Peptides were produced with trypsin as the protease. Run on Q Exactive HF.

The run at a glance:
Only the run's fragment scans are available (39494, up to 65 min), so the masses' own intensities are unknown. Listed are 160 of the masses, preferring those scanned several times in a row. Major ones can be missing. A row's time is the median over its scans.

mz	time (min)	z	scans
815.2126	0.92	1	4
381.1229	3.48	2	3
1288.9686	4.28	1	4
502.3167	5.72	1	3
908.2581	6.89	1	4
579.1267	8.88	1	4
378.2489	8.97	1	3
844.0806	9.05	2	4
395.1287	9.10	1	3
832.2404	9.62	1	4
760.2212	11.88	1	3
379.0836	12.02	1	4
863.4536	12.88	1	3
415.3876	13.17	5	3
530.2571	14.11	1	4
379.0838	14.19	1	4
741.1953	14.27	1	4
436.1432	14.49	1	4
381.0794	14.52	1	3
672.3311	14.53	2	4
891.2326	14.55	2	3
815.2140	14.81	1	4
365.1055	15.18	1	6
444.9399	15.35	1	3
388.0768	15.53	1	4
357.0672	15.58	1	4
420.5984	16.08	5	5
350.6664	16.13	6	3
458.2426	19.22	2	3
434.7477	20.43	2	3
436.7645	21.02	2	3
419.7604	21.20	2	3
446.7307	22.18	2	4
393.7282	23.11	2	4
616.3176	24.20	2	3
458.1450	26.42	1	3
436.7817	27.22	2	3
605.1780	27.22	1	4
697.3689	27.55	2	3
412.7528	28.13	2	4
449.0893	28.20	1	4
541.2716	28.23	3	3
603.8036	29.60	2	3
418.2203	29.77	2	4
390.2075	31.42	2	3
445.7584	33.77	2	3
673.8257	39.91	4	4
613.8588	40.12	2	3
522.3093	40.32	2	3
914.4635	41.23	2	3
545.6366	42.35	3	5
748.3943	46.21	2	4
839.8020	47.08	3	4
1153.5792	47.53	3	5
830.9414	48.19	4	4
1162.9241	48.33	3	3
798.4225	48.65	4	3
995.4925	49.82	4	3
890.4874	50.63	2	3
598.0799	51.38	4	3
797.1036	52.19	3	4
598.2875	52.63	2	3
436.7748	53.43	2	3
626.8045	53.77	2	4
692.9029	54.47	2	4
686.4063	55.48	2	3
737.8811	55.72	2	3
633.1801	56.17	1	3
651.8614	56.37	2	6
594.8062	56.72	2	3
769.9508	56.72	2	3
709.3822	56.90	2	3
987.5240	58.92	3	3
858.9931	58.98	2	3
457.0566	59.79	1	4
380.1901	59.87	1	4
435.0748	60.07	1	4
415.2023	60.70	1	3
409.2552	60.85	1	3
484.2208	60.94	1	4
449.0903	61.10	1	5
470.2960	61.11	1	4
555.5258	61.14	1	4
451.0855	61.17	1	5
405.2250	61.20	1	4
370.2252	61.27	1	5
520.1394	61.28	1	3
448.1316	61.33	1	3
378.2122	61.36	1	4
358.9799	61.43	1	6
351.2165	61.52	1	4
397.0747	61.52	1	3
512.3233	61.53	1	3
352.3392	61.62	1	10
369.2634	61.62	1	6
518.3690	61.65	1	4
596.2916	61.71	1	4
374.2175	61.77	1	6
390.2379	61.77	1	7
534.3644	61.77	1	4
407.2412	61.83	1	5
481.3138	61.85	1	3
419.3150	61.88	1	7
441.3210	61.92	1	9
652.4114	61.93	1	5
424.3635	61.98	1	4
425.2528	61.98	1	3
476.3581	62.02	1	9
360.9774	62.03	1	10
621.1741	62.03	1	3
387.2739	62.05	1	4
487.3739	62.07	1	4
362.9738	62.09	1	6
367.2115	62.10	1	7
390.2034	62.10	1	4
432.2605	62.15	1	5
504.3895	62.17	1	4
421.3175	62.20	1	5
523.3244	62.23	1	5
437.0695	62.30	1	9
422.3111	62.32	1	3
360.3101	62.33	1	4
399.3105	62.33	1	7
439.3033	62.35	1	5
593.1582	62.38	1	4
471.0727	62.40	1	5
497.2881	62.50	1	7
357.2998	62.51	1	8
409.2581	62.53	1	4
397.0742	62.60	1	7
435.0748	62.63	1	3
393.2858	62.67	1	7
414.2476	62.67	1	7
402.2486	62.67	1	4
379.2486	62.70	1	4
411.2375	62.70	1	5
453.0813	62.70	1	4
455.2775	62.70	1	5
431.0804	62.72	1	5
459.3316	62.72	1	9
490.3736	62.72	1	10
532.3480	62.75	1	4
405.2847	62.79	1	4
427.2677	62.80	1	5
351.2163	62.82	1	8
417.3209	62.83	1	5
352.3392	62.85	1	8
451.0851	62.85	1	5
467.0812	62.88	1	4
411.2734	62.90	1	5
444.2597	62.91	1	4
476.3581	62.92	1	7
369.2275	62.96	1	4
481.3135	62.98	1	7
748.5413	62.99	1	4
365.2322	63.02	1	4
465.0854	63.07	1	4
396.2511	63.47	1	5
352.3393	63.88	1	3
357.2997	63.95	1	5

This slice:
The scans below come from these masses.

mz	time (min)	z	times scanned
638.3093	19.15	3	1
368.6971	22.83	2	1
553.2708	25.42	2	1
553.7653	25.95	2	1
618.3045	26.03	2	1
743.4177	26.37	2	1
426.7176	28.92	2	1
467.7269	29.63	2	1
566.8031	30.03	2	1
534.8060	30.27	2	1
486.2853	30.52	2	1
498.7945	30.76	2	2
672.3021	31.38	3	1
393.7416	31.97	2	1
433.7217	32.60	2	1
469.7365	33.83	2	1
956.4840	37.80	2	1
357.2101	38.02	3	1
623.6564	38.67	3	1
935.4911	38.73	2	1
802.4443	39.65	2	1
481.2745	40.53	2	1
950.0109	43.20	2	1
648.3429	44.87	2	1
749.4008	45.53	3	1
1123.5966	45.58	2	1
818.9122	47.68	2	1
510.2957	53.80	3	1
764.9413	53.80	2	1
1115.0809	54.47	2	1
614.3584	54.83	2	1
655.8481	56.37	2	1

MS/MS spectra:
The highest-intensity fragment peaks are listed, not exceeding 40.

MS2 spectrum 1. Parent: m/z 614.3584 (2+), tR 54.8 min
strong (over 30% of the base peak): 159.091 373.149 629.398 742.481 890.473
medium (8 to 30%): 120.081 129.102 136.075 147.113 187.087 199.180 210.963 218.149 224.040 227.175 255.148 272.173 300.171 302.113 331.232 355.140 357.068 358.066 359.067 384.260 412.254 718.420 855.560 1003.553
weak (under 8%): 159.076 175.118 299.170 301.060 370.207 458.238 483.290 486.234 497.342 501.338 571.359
Best match: ADWLIGAGLLAK
Confidence in the match: very high
Fragment assignments: {"immonium W": 159.091, "y8": 742.481, "y7": 629.398, "b3": 373.149, "int LI-28": 199.180, "int WL-28": 272.173, "int LI": 227.175, "y9": 855.560, "b3-18": 355.140, "y3": 331.232, "y2": 218.149, "int WL": 300.171, "y1": 147.113, "int DW": 302.113, "y1-18": 129.102, "int IGAG": 299.170, "b4": 486.234, "a2": 159.076, "y5": 501.338, "a4": 458.238}

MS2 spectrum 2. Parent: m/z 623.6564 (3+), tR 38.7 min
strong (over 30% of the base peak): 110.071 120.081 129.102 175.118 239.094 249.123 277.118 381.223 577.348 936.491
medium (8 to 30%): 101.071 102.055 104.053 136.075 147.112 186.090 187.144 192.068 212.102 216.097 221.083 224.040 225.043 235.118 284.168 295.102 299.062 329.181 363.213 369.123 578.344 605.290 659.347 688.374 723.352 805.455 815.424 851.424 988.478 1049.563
Best match: FEATGVSQIMVEPVPHK
Confidence in the match: very high
Fragment assignments: {"immonium F": 120.081, "y3": 381.223, "a2": 249.123, "b2": 277.118, "y1-18": 129.102, "y5": 577.348, "y8": 936.491, "immonium H": 110.071, "int PH": 235.118, "int SQ": 216.097, "y7": 805.455, "immonium M": 104.053, "y6-18": 688.374, "b6": 605.290, "y9": 1049.563, "y1": 147.112, "y3-18": 363.213, "immonium Q": 101.071, "y2": 284.168, "int SQI": 329.181, "immonium E": 102.055}

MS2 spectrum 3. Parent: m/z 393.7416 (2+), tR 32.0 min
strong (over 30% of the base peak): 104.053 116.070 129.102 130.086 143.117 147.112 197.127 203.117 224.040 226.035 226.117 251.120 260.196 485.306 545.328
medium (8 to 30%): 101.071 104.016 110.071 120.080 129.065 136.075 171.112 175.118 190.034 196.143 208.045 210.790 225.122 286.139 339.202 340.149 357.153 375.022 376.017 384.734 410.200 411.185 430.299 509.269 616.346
Best match: QIDAVLK
Confidence in the match: high
Fragment assignments: {"y1": 147.112, "y2": 260.196, "y1-18": 129.102, "y1-17": 130.086, "y5": 545.328, "b5-18": 509.269, "b4-18": 410.200, "b3-17": 340.149, "int DAV": 286.139, "b4-17": 411.185, "precursor-18(2+)": 384.734, "a1": 101.071, "y4": 430.299, "b2-17": 225.122}

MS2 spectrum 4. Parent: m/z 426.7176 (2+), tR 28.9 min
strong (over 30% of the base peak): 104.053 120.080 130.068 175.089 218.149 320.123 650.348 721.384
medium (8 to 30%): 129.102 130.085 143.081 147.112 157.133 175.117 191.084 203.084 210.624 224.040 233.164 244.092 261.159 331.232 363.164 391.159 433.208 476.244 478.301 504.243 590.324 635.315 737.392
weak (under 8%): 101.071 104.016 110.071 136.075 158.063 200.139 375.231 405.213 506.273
Best match: MAGDFIAK
Confidence in the match: very high
Fragment assignments: {"immonium M": 104.053, "immonium F": 120.080, "a2": 175.089, "y7": 721.384, "y2": 218.149, "y6": 650.348, "int GDF": 320.123, "int AGDF": 391.159, "y1-18": 129.102, "y1": 147.112, "int AGD": 244.092, "y4": 478.301, "int FI-28": 233.164, "y3": 331.232, "b2": 203.084, "y1-17": 130.085, "int GDFI": 433.208, "int FI": 261.159, "y2-18": 200.139}

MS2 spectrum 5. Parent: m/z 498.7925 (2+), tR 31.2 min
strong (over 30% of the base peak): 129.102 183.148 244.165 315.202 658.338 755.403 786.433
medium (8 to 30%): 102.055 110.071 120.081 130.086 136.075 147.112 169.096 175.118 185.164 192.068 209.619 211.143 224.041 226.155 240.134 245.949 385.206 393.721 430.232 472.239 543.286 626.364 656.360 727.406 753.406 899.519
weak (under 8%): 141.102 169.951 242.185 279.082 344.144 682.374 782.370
Best match: PLKDLDAPK
Confidence in the match: high
Fragment assignments: {"a2": 183.148, "y1-18": 129.102, "y7": 786.433, "y2": 244.165, "y6": 658.338, "y3": 315.202, "y8": 899.519, "b2": 211.143, "y1": 147.112, "y2-18": 226.155, "b7": 753.406, "y1-17": 130.086, "int KDLD": 472.239, "y7(2+)": 393.721, "int AP": 169.096, "y4": 430.232, "y7-17(2+)": 385.206, "b6": 682.374, "int DLD": 344.144, "int AP-28": 141.102, "int LK": 242.185}

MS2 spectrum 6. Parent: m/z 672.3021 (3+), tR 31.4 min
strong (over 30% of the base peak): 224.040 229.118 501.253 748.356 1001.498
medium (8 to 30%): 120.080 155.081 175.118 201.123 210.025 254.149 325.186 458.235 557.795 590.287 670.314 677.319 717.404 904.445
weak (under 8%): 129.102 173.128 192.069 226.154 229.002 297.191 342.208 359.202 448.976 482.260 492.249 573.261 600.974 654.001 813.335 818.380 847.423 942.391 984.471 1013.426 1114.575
Best match: TVSHMQEEAANFPDPADR
Confidence in the match: high
Fragment assignments: {"y4": 458.235, "b2": 201.123, "y6": 670.314, "immonium F": 120.080, "y1": 175.118, "a2": 173.128, "y5": 573.261, "b9": 1013.426, "b8": 942.391}
Apparently also in the isolation window: VEIPGVASSGSPSR [z=2] - b2 229.118, y3 359.202, y6 590.287, y7 677.319, y8 748.356, y9 847.423, y10 904.445, y11 1001.498, y12 1114.575

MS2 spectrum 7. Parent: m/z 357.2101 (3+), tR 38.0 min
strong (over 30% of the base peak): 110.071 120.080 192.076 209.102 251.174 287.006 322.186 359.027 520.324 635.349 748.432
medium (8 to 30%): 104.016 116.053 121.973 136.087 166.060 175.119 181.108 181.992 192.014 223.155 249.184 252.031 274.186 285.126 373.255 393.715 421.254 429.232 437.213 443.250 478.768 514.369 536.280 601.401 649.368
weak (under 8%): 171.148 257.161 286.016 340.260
Best match: LAHIDFVRV
Confidence in the match: very high
Fragment assignments: {"y6": 748.432, "immonium H": 110.071, "y5": 635.349, "y4": 520.324, "b3": 322.186, "immonium F": 120.080, "y7(2+)": 443.250, "y2": 274.186, "y3": 373.255, "int AHID": 437.213, "y8(2+)": 478.768, "y2-17": 257.161}

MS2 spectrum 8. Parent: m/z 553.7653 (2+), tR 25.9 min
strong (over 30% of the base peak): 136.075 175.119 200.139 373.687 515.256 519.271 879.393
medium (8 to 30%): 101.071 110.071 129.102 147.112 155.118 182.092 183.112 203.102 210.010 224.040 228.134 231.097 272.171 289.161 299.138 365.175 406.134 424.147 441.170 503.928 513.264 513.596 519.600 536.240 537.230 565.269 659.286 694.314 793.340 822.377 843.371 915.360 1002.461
Best match: NLGQENFER
Confidence in the match: very high
Fragment assignments: {"y7": 879.393, "a2": 200.139, "y1": 175.119, "b2": 228.134, "y5": 694.314, "y4": 565.269, "y6": 822.377, "immonium Q": 101.071}

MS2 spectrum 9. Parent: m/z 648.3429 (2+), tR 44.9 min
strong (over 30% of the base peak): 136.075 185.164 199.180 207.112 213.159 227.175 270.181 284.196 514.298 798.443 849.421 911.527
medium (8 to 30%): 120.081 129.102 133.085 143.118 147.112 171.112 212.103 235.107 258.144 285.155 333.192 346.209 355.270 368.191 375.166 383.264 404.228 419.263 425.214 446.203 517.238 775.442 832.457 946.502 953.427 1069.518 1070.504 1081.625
Best match: LLGYPNYAAWK
Confidence in the match: very high
Fragment assignments: {"a2": 199.180, "y7": 849.421, "b3": 284.196, "b2": 227.175, "immonium Y": 136.075, "y2": 333.192, "int YPN": 375.166, "y1": 147.112, "int PNYAA": 517.238, "y7(2+)": 425.214, "y3": 404.228, "y1-18": 129.102, "int PNYA": 446.203}
Apparently also in the isolation window: LVGLLGNLPAAQK [z=2] - b2 213.159, b3 270.181, y3 346.209, b4 383.264, y5 514.298, y8 798.443, y9 911.527

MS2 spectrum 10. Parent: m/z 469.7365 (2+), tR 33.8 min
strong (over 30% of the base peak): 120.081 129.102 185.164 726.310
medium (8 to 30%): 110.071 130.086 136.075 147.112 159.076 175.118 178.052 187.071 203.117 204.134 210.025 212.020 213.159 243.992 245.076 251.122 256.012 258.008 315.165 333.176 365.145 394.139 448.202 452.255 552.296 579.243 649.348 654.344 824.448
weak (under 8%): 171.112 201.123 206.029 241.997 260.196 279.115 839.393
Best match: VIFMDEGK
Confidence in the match: very high
Fragment assignments: {"a2": 185.164, "y6": 726.310, "y1-18": 129.102, "immonium F": 120.081, "y1": 147.112, "y4": 448.202, "y2": 204.134, "y5": 579.243, "y1-17": 130.086, "y3": 333.176, "b2": 213.159, "y3-18": 315.165, "int FM-28": 251.122, "int EG-28": 159.076, "int FMD": 394.139, "int EG": 187.071, "int DE": 245.076, "int FM": 279.115, "y7": 839.393}

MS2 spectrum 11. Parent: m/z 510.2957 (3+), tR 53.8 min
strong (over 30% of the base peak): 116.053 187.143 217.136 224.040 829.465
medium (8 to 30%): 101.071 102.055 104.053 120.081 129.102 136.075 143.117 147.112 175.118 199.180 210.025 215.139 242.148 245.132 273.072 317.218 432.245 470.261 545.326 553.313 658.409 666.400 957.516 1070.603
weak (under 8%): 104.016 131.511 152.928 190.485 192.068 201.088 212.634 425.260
Best match: TIMLLQYLQIHR
Confidence in the match: very high
Fragment assignments: {"a2": 187.143, "y6": 829.465, "int IM-28": 217.136, "int IM": 245.132, "y7": 957.516, "b2": 215.139, "y1": 175.118, "immonium Q": 101.071, "y8": 1070.603, "y5": 666.400, "y4": 553.313, "immonium M": 104.053, "immonium Y": 136.075, "int LQ": 242.148, "y3": 425.260}

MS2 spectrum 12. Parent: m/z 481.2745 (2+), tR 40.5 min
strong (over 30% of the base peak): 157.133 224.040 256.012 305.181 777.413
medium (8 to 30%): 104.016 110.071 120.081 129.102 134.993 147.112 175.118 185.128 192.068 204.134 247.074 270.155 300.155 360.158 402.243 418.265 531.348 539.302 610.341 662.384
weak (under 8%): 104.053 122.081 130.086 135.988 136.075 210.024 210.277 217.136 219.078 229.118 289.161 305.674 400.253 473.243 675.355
Best match: ALDMILTGK
Confidence in the match: very high
Fragment assignments: {"a2": 157.133, "y7": 777.413, "y3": 305.181, "y4": 418.265, "b2": 185.128, "int LDM": 360.158, "y1-18": 129.102, "int DM": 247.074, "b3": 300.155, "y2": 204.134, "y6": 662.384, "y5": 531.348, "y1": 147.112, "y1-17": 130.086, "int LD": 229.118, "int DM-28": 219.078, "int LDMI": 473.243, "immonium M": 104.053, "y4-18": 400.253}

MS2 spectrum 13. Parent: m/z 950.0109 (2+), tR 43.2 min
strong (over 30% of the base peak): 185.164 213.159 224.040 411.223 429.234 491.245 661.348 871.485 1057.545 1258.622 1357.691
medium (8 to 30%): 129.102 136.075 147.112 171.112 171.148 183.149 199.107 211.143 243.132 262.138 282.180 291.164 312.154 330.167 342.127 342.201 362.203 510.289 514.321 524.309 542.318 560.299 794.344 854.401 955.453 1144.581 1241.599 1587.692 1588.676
Best match: VIESLVNSGEPLGLEAGSK
Confidence in the match: very high
Fragment assignments: {"y9": 871.485, "b2": 213.159, "y13": 1258.622, "a2": 185.164, "b4": 429.234, "b4-18": 411.223, "y11": 1057.545, "y14": 1357.691, "y7": 661.348, "y5": 491.245, "int IES-18": 312.154, "y1-18": 129.102, "y4": 362.203, "y12": 1144.581, "b5-18": 524.309, "int IES": 330.167, "b5": 542.318, "y1": 147.112, "b3": 342.201, "y13-17": 1241.599, "int IE": 243.132, "int LG": 171.112, "int PLGLE": 510.289, "y3": 291.164, "a5": 514.321}
Apparently also in the isolation window: LPTPDEYQTYMAQVDK [z=2] - b2 211.143, y2 262.138, y5 560.299, y7 854.401, y8 955.453, y13 1587.692

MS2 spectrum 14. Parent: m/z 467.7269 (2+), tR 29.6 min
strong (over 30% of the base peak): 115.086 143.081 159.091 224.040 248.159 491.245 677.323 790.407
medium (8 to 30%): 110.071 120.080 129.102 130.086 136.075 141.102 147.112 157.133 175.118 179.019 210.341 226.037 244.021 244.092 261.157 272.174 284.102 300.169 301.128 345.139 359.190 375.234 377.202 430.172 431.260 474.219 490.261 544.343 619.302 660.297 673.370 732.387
Best match: SDLEDSLR
Confidence in the match: high
Fragment assignments: {"y1": 175.118, "y5": 619.302, "y4": 490.261, "y6": 732.387, "y3": 375.234}

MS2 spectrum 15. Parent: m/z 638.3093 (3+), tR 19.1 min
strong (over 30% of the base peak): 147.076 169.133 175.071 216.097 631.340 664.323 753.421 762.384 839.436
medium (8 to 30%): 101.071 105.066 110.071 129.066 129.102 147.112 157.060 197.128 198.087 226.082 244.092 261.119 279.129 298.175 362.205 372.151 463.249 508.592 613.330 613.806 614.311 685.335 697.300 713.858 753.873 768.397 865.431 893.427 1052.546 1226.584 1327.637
Best match: SSSQPVTC[+71.0371]NVAHPATNTK
Confidence in the match: high
Fragment assignments: {"y6": 631.340, "y14(2+)": 762.384, "b2": 175.071, "y12(2+)": 664.323, "int SQ": 216.097, "int PV-28": 169.133, "a2": 147.076, "y8": 839.436, "y7": 768.397, "int PV": 197.128, "y1-18": 129.102, "b3-18": 244.092, "immonium Q": 101.071, "int SQ-18": 198.087, "y12": 1327.637, "y13(2+)": 713.858, "immonium H": 110.071, "y14-17(2+)": 753.873, "y4": 463.249, "y6-17": 614.311, "b2-18": 157.060, "y11": 1226.584, "y10": 1052.546, "int PVT": 298.175, "y1": 147.112, "int PVTC[+71.0371]NV": 685.335, "b4-18": 372.151, "y3": 362.205, "y6-18": 613.330}

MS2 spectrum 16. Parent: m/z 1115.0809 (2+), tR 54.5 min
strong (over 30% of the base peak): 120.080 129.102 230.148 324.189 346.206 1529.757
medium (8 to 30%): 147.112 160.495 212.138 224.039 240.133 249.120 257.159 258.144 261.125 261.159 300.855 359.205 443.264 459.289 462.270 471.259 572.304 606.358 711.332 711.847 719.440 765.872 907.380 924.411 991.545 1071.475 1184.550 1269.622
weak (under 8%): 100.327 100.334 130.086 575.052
Best match: (-17.03)-QVLFTKPYYDNSALFIAQK
Confidence in the match: very high
Fragment assignments: {"immonium F": 120.080, "y1-18": 129.102, "y13": 1529.757, "int TK": 230.148, "b3": 324.189, "y3": 346.206, "b5": 572.304, "b12-18(2+)": 711.332, "y4": 459.289, "b4": 471.259, "y2-17": 258.144, "y5": 606.358, "y6": 719.440, "int FT": 249.120, "y1": 147.112, "int TK-18": 212.138, "a4": 443.264, "y2-18": 257.159, "int LF": 261.159, "y9": 991.545, "y1-17": 130.086}

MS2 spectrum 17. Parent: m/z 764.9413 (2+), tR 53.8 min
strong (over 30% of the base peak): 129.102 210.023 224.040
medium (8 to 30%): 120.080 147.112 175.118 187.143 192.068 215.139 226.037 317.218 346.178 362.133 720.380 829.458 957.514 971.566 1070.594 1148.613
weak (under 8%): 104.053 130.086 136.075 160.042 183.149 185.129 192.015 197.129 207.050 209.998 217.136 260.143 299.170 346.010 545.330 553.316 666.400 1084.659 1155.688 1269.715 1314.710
The same neutral mass as scan 11, at another charge and at about the same time. Recurring here: scan 11's b2, y1, y4, y5, y6, y7 and y8.
Best match: TIMLLQYLQIHR
Confidence in the match: high
Fragment assignments: {"b2": 215.139, "y7": 957.514, "y1": 175.118, "y8": 1070.594, "y6": 829.458, "a2": 187.143, "b3": 346.178, "immonium Y": 136.075, "y5": 666.400, "y10": 1314.710, "immonium M": 104.053, "y4": 553.316, "b2-18": 197.129}

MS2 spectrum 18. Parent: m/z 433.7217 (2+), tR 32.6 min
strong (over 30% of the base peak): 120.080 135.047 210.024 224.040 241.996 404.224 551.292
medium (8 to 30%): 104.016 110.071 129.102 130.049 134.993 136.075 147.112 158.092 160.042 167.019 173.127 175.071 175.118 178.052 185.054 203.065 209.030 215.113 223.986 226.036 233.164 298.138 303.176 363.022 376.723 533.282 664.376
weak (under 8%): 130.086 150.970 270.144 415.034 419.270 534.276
Best match: DSLFTAGR
Confidence in the match: very high
Fragment assignments: {"y5": 551.292, "y4": 404.224, "immonium F": 120.080, "y1": 175.118, "a2": 175.071, "b3-18": 298.138, "y6": 664.376, "b2": 203.065, "y3": 303.176, "y5-18": 533.282, "y1-17": 158.092, "b2-18": 185.054, "y2-17": 215.113}

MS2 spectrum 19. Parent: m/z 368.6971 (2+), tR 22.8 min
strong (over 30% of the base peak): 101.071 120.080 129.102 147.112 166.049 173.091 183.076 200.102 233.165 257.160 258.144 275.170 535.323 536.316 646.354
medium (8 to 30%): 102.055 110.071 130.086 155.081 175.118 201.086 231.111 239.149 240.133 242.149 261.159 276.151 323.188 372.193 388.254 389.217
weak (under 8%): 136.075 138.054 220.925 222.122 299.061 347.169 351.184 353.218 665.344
Best match: none found

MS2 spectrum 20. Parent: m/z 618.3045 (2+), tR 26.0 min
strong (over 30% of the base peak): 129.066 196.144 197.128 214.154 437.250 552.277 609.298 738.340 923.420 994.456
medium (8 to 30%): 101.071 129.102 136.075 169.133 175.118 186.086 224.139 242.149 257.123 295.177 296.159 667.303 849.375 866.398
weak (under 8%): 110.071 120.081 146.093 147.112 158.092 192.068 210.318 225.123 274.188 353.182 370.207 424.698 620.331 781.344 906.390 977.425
Best match: QIAGQADDYVR
Confidence in the match: very high
Fragment assignments: {"y9": 994.456, "a2": 214.154, "y6": 738.340, "y8": 923.420, "y4": 552.277, "y3": 437.250, "precursor-18(2+)": 609.298, "int AG": 129.066, "y1": 175.118, "y5": 667.303, "b2-18": 224.139, "b3-17": 296.159, "a1": 101.071, "int AGQ": 257.123, "b2": 242.149, "immonium Y": 136.075, "y7": 866.398, "b3-18": 295.177, "int GQ": 186.086, "y7-17": 849.375, "y8-17": 906.390, "y2": 274.188, "y7-18(2+)": 424.698, "b4": 370.207, "y9-17": 977.425, "b2-17": 225.123, "b8-18": 781.344, "y1-17": 158.092, "b4-17": 353.182}

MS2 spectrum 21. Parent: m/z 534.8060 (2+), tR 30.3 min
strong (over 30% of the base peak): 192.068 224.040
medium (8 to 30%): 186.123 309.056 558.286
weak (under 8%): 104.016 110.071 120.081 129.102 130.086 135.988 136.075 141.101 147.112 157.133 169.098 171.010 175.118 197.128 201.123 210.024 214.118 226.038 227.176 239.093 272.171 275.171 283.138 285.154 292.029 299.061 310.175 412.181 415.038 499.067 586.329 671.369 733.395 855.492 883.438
Best match: NVALIPGQEK
Confidence in the match: high
Fragment assignments: {"y5": 558.286, "a2": 186.123, "y1-18": 129.102, "b2": 214.118, "b3": 285.154, "y1": 147.112, "y6": 671.369, "y8": 855.492, "y1-17": 130.086}

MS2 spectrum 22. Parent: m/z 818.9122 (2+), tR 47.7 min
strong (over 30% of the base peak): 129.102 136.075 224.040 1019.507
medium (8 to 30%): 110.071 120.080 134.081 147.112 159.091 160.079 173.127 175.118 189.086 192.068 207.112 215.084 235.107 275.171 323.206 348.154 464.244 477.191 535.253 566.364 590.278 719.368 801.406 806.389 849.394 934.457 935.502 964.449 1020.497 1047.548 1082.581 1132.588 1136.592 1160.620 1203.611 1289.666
Best match: YAAQALGLTGWQAMR
Confidence in the match: high
Fragment assignments: {"y9": 1019.507, "immonium Y": 136.075, "y1": 175.118, "b2": 235.107, "a2": 207.112, "b11": 1132.588, "immonium W": 159.091, "y7": 849.394, "y11": 1203.611}

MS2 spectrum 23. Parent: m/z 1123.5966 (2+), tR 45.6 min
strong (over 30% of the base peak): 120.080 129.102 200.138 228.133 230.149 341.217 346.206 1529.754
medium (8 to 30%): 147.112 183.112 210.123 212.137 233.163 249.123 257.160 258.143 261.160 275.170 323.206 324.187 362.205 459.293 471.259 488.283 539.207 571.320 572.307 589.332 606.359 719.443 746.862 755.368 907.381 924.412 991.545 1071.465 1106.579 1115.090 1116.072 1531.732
Compared with scan 16, this peptide measures about 17.03 Da heavier. Recurring here: that scan's y1, y3, y4, y5, y6, y9 and y13. Shifted by that mass: scan 16's b3 to 341.217, b4 to 488.283, b5 to 589.332.
Best match: QVLFTKPYYDNSALFIAQK
Confidence in the match: very high
Fragment assignments: {"y13": 1529.754, "y1-18": 129.102, "b2": 228.133, "b3": 341.217, "a2": 200.138, "y3": 346.206, "immonium F": 120.080, "int TK": 230.149, "y4": 459.293, "y5": 606.359, "int LF": 261.160, "y2-17": 258.143, "b3-18": 323.206, "b3-17": 324.187, "y2-18": 257.160, "y2": 275.170, "b4": 488.283, "b13-18(2+)": 755.368, "y1": 147.112, "b5": 589.332, "y6": 719.443, "b5-17": 572.307, "b2-18": 210.123, "int FT": 249.123, "b4-17": 471.259, "y10": 1106.579, "y9": 991.545, "int LF-28": 233.163, "int LFT": 362.205, "b5-18": 571.320, "int PYYD": 539.207, "int TK-18": 212.137}

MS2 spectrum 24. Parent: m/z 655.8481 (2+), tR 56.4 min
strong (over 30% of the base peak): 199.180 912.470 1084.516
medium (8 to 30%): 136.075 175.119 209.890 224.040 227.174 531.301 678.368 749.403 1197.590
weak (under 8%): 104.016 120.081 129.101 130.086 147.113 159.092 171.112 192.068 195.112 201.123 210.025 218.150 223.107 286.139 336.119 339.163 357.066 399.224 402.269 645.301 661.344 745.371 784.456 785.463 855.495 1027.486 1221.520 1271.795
Best match: IIGDYAFGWLR
Confidence in the match: very high
Fragment assignments: {"y9": 1084.516, "a2": 199.180, "y7": 912.470, "y1": 175.119, "y6": 749.403, "y5": 678.368, "b2": 227.174, "y10": 1197.590, "immonium Y": 136.075, "y4": 531.301, "int IG": 171.112, "int IGD": 286.139, "y8": 1027.486, "immonium W": 159.092, "immonium F": 120.081, "int GDY": 336.119, "y5-17": 661.344, "b4": 399.224}

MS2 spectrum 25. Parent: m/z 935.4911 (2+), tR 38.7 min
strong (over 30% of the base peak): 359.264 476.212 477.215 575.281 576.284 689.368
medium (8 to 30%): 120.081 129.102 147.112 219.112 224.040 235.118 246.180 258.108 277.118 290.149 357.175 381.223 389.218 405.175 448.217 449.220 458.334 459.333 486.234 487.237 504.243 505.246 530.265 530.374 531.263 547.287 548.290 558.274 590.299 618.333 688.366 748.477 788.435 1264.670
Best match: FEATGVSQIMVEPVPHK as its M+1 isotope
Confidence in the match: low
Not ruled out: AGEVAIRAMGGEYYRVK, very low
Fragment assignments (top candidate): {"y6-17": 689.368, "y3": 381.223, "y6-18": 688.366, "y1": 147.112, "y11": 1264.670, "immonium F": 120.081, "b2": 277.118, "y7-17": 788.435, "y1-18": 129.102}

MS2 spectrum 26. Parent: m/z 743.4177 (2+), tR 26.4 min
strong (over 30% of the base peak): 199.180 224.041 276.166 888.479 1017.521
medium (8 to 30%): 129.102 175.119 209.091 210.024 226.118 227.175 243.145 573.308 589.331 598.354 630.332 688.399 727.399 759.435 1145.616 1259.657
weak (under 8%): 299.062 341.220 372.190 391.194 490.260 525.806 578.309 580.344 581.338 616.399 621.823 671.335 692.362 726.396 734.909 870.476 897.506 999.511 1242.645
Best match: LINKEEAVVVDTR
Confidence in the match: very high
Fragment assignments: {"y2": 276.166, "y9": 1017.521, "y8": 888.479, "a2": 199.180, "y7": 759.435, "int NK": 243.145, "y11": 1259.657, "b2": 227.175, "y5": 589.331, "y10": 1145.616, "y6": 688.399, "y11(2+)": 630.332, "y1": 175.119, "b6": 727.399, "b5": 598.354, "y10(2+)": 573.308, "b3": 341.220, "y4": 490.260, "precursor-17(2+)": 734.909, "y3": 391.194, "y8-18": 870.476, "int NKE": 372.190, "y9-18": 999.511, "b5-18": 580.344, "y11-17(2+)": 621.823, "b8": 897.506, "y11-17": 1242.645}

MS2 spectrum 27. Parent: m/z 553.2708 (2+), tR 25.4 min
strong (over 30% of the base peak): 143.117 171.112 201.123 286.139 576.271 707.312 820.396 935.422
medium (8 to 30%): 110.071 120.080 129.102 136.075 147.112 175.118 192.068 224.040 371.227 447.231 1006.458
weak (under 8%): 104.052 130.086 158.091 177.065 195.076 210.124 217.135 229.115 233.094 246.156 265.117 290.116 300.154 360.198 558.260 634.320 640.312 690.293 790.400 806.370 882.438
Best match: VADIMESNAR
Confidence in the match: very high
Fragment assignments: {"y6": 707.312, "b3": 286.139, "y8": 935.422, "y5": 576.271, "a2": 143.117, "b2": 171.112, "y7": 820.396, "int DI-28": 201.123, "y4": 447.231, "y1": 175.118, "y9": 1006.458, "int DI": 229.115, "int ADI": 300.154, "y1-17": 158.091, "immonium M": 104.052, "y2": 246.156, "y5-18": 558.260, "y3": 360.198}

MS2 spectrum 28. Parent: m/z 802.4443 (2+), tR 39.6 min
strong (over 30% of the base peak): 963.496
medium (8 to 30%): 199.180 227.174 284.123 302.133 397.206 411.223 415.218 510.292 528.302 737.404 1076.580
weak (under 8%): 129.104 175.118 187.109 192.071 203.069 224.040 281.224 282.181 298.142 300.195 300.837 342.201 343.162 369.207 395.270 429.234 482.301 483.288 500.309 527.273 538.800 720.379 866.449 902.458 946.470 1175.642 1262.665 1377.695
Best match: LIDSVIPEPLGSAHR
Confidence in the match: very high
Fragment assignments: {"y9": 963.496, "y10": 1076.580, "y7": 737.404, "int IDSV": 415.218, "int EPLG": 397.206, "b5-18": 510.292, "b4-18": 411.223, "a2": 199.180, "b5": 528.302, "b2": 227.174, "int DSV-18": 284.123, "int DSV": 302.133, "b3": 342.201, "b4": 429.234, "a5": 500.309, "y1": 175.118, "y9-17": 946.470, "y13": 1377.695, "y7(2+)": 369.207, "y5": 527.273, "y12": 1262.665, "y7-17": 720.379, "y10(2+)": 538.800, "y11": 1175.642, "y8": 866.449}

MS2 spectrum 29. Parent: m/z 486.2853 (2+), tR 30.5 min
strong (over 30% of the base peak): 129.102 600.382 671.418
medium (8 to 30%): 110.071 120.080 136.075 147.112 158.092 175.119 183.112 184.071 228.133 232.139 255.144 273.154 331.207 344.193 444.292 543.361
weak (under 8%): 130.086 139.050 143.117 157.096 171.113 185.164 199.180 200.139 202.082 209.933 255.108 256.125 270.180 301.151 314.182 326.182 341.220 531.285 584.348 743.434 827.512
Best match: GSGVAGVIVGR
Confidence in the match: very high
Fragment assignments: {"y7": 671.418, "y6": 600.382, "int GV-28": 129.102, "b3-18": 184.071, "y1": 175.119, "a4": 273.154, "y4": 444.292, "y2": 232.139, "int GVA": 228.133, "y3": 331.207, "y5": 543.361, "y1-17": 158.092, "b3": 202.082, "int GV": 157.096, "y9": 827.512, "b4": 301.151, "int VA": 171.113, "y3-17": 314.182, "int AGVI": 341.220, "int VA-28": 143.117, "int GVI": 270.180}

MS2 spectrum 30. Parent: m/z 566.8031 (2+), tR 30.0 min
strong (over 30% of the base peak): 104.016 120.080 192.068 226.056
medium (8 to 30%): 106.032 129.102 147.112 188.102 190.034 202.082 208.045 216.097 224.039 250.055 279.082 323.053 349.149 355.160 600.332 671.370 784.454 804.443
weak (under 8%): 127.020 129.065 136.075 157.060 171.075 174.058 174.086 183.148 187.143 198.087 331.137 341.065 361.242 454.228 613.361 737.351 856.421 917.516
Best match: NSFIAPEQVK
Confidence in the match: very high
Fragment assignments: {"immonium F": 120.080, "y5": 600.332, "y6": 671.370, "b3": 349.149, "int PEQ": 355.160, "y7": 784.454, "b2": 202.082, "y1": 147.112, "y1-18": 129.102, "b3-18": 331.137, "a2": 174.086, "int PEQV": 454.228}

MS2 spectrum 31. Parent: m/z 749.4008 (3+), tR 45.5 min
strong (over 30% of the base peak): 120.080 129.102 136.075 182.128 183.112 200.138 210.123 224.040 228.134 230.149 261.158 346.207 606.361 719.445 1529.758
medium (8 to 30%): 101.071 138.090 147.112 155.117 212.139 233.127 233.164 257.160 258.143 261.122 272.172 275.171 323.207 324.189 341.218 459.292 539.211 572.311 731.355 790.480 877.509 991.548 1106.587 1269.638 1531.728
The same neutral mass as scan 23, at another charge and at about the same time. Recurring here: scan 23's y2, y3, y4, y5, y6, y9, y10 and y13.
Best match: QVLFTKPYYDNSALFIAQK
Confidence in the match: very high
Fragment assignments: {"y1-18": 129.102, "a2": 200.138, "immonium F": 120.080, "y3": 346.207, "y4(2+)": 230.149, "y5": 606.361, "immonium Y": 136.075, "y6": 719.445, "b2": 228.134, "y13": 1529.758, "int LF": 261.158, "b2-18": 210.123, "y7": 790.480, "y1": 147.112, "y2-17": 258.143, "y4": 459.292, "int LF-28": 233.164, "int PY-28": 233.127, "y8": 877.509, "a1": 101.071, "int PY": 261.122, "b3-18": 323.207, "y2-18": 257.160, "b3-17": 324.189, "y2": 275.171, "y9": 991.548, "y10": 1106.587, "int PYYD": 539.211, "b5-17": 572.311, "b3": 341.218, "y11": 1269.638, "y2(2+)": 138.090}

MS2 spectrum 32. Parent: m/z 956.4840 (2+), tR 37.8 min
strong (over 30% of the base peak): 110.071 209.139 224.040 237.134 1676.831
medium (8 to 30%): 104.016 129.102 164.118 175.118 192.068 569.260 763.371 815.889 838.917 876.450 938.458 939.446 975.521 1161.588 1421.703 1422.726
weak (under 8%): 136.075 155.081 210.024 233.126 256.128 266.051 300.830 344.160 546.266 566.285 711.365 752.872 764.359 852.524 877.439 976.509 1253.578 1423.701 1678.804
Best match: KADVMITDASEALYQQK as its M+1 isotope
Confidence in the match: low
Fragment assignments: {"y1-18": 129.102, "immonium Y": 136.075, "y11": 1253.578, "y4": 566.285}

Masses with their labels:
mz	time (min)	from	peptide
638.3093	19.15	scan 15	SSSQPVTC[+71.0371]NVAHPATNTK
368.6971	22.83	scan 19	unknown
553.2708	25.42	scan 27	VADIMESNAR
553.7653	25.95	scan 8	NLGQENFER
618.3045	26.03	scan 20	QIAGQADDYVR
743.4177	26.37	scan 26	LINKEEAVVVDTR
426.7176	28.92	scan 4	MAGDFIAK
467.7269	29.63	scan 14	SDLEDSLR
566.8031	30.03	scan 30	NSFIAPEQVK
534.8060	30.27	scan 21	NVALIPGQEK
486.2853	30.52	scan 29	GSGVAGVIVGR
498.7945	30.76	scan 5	PLKDLDAPK
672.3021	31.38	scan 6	TVSHMQEEAANFPDPADR
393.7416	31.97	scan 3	QIDAVLK
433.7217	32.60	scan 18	DSLFTAGR
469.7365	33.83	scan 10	VIFMDEGK
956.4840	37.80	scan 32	KADVMITDASEALYQQK as its M+1 isotope (uncertain)
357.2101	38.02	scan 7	LAHIDFVRV
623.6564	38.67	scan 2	FEATGVSQIMVEPVPHK
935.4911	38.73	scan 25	FEATGVSQIMVEPVPHK as its M+1 isotope (only a guess)
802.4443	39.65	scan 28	LIDSVIPEPLGSAHR
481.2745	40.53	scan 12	ALDMILTGK
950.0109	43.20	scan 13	VIESLVNSGEPLGLEAGSK
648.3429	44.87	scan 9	LLGYPNYAAWK
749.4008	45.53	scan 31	QVLFTKPYYDNSALFIAQK
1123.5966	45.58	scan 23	QVLFTKPYYDNSALFIAQK
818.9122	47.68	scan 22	YAAQALGLTGWQAMR
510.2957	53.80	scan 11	TIMLLQYLQIHR
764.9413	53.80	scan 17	TIMLLQYLQIHR
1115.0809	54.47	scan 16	(-17.03)-QVLFTKPYYDNSALFIAQK
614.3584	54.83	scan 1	ADWLIGAGLLAK
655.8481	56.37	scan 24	IIGDYAFGWLR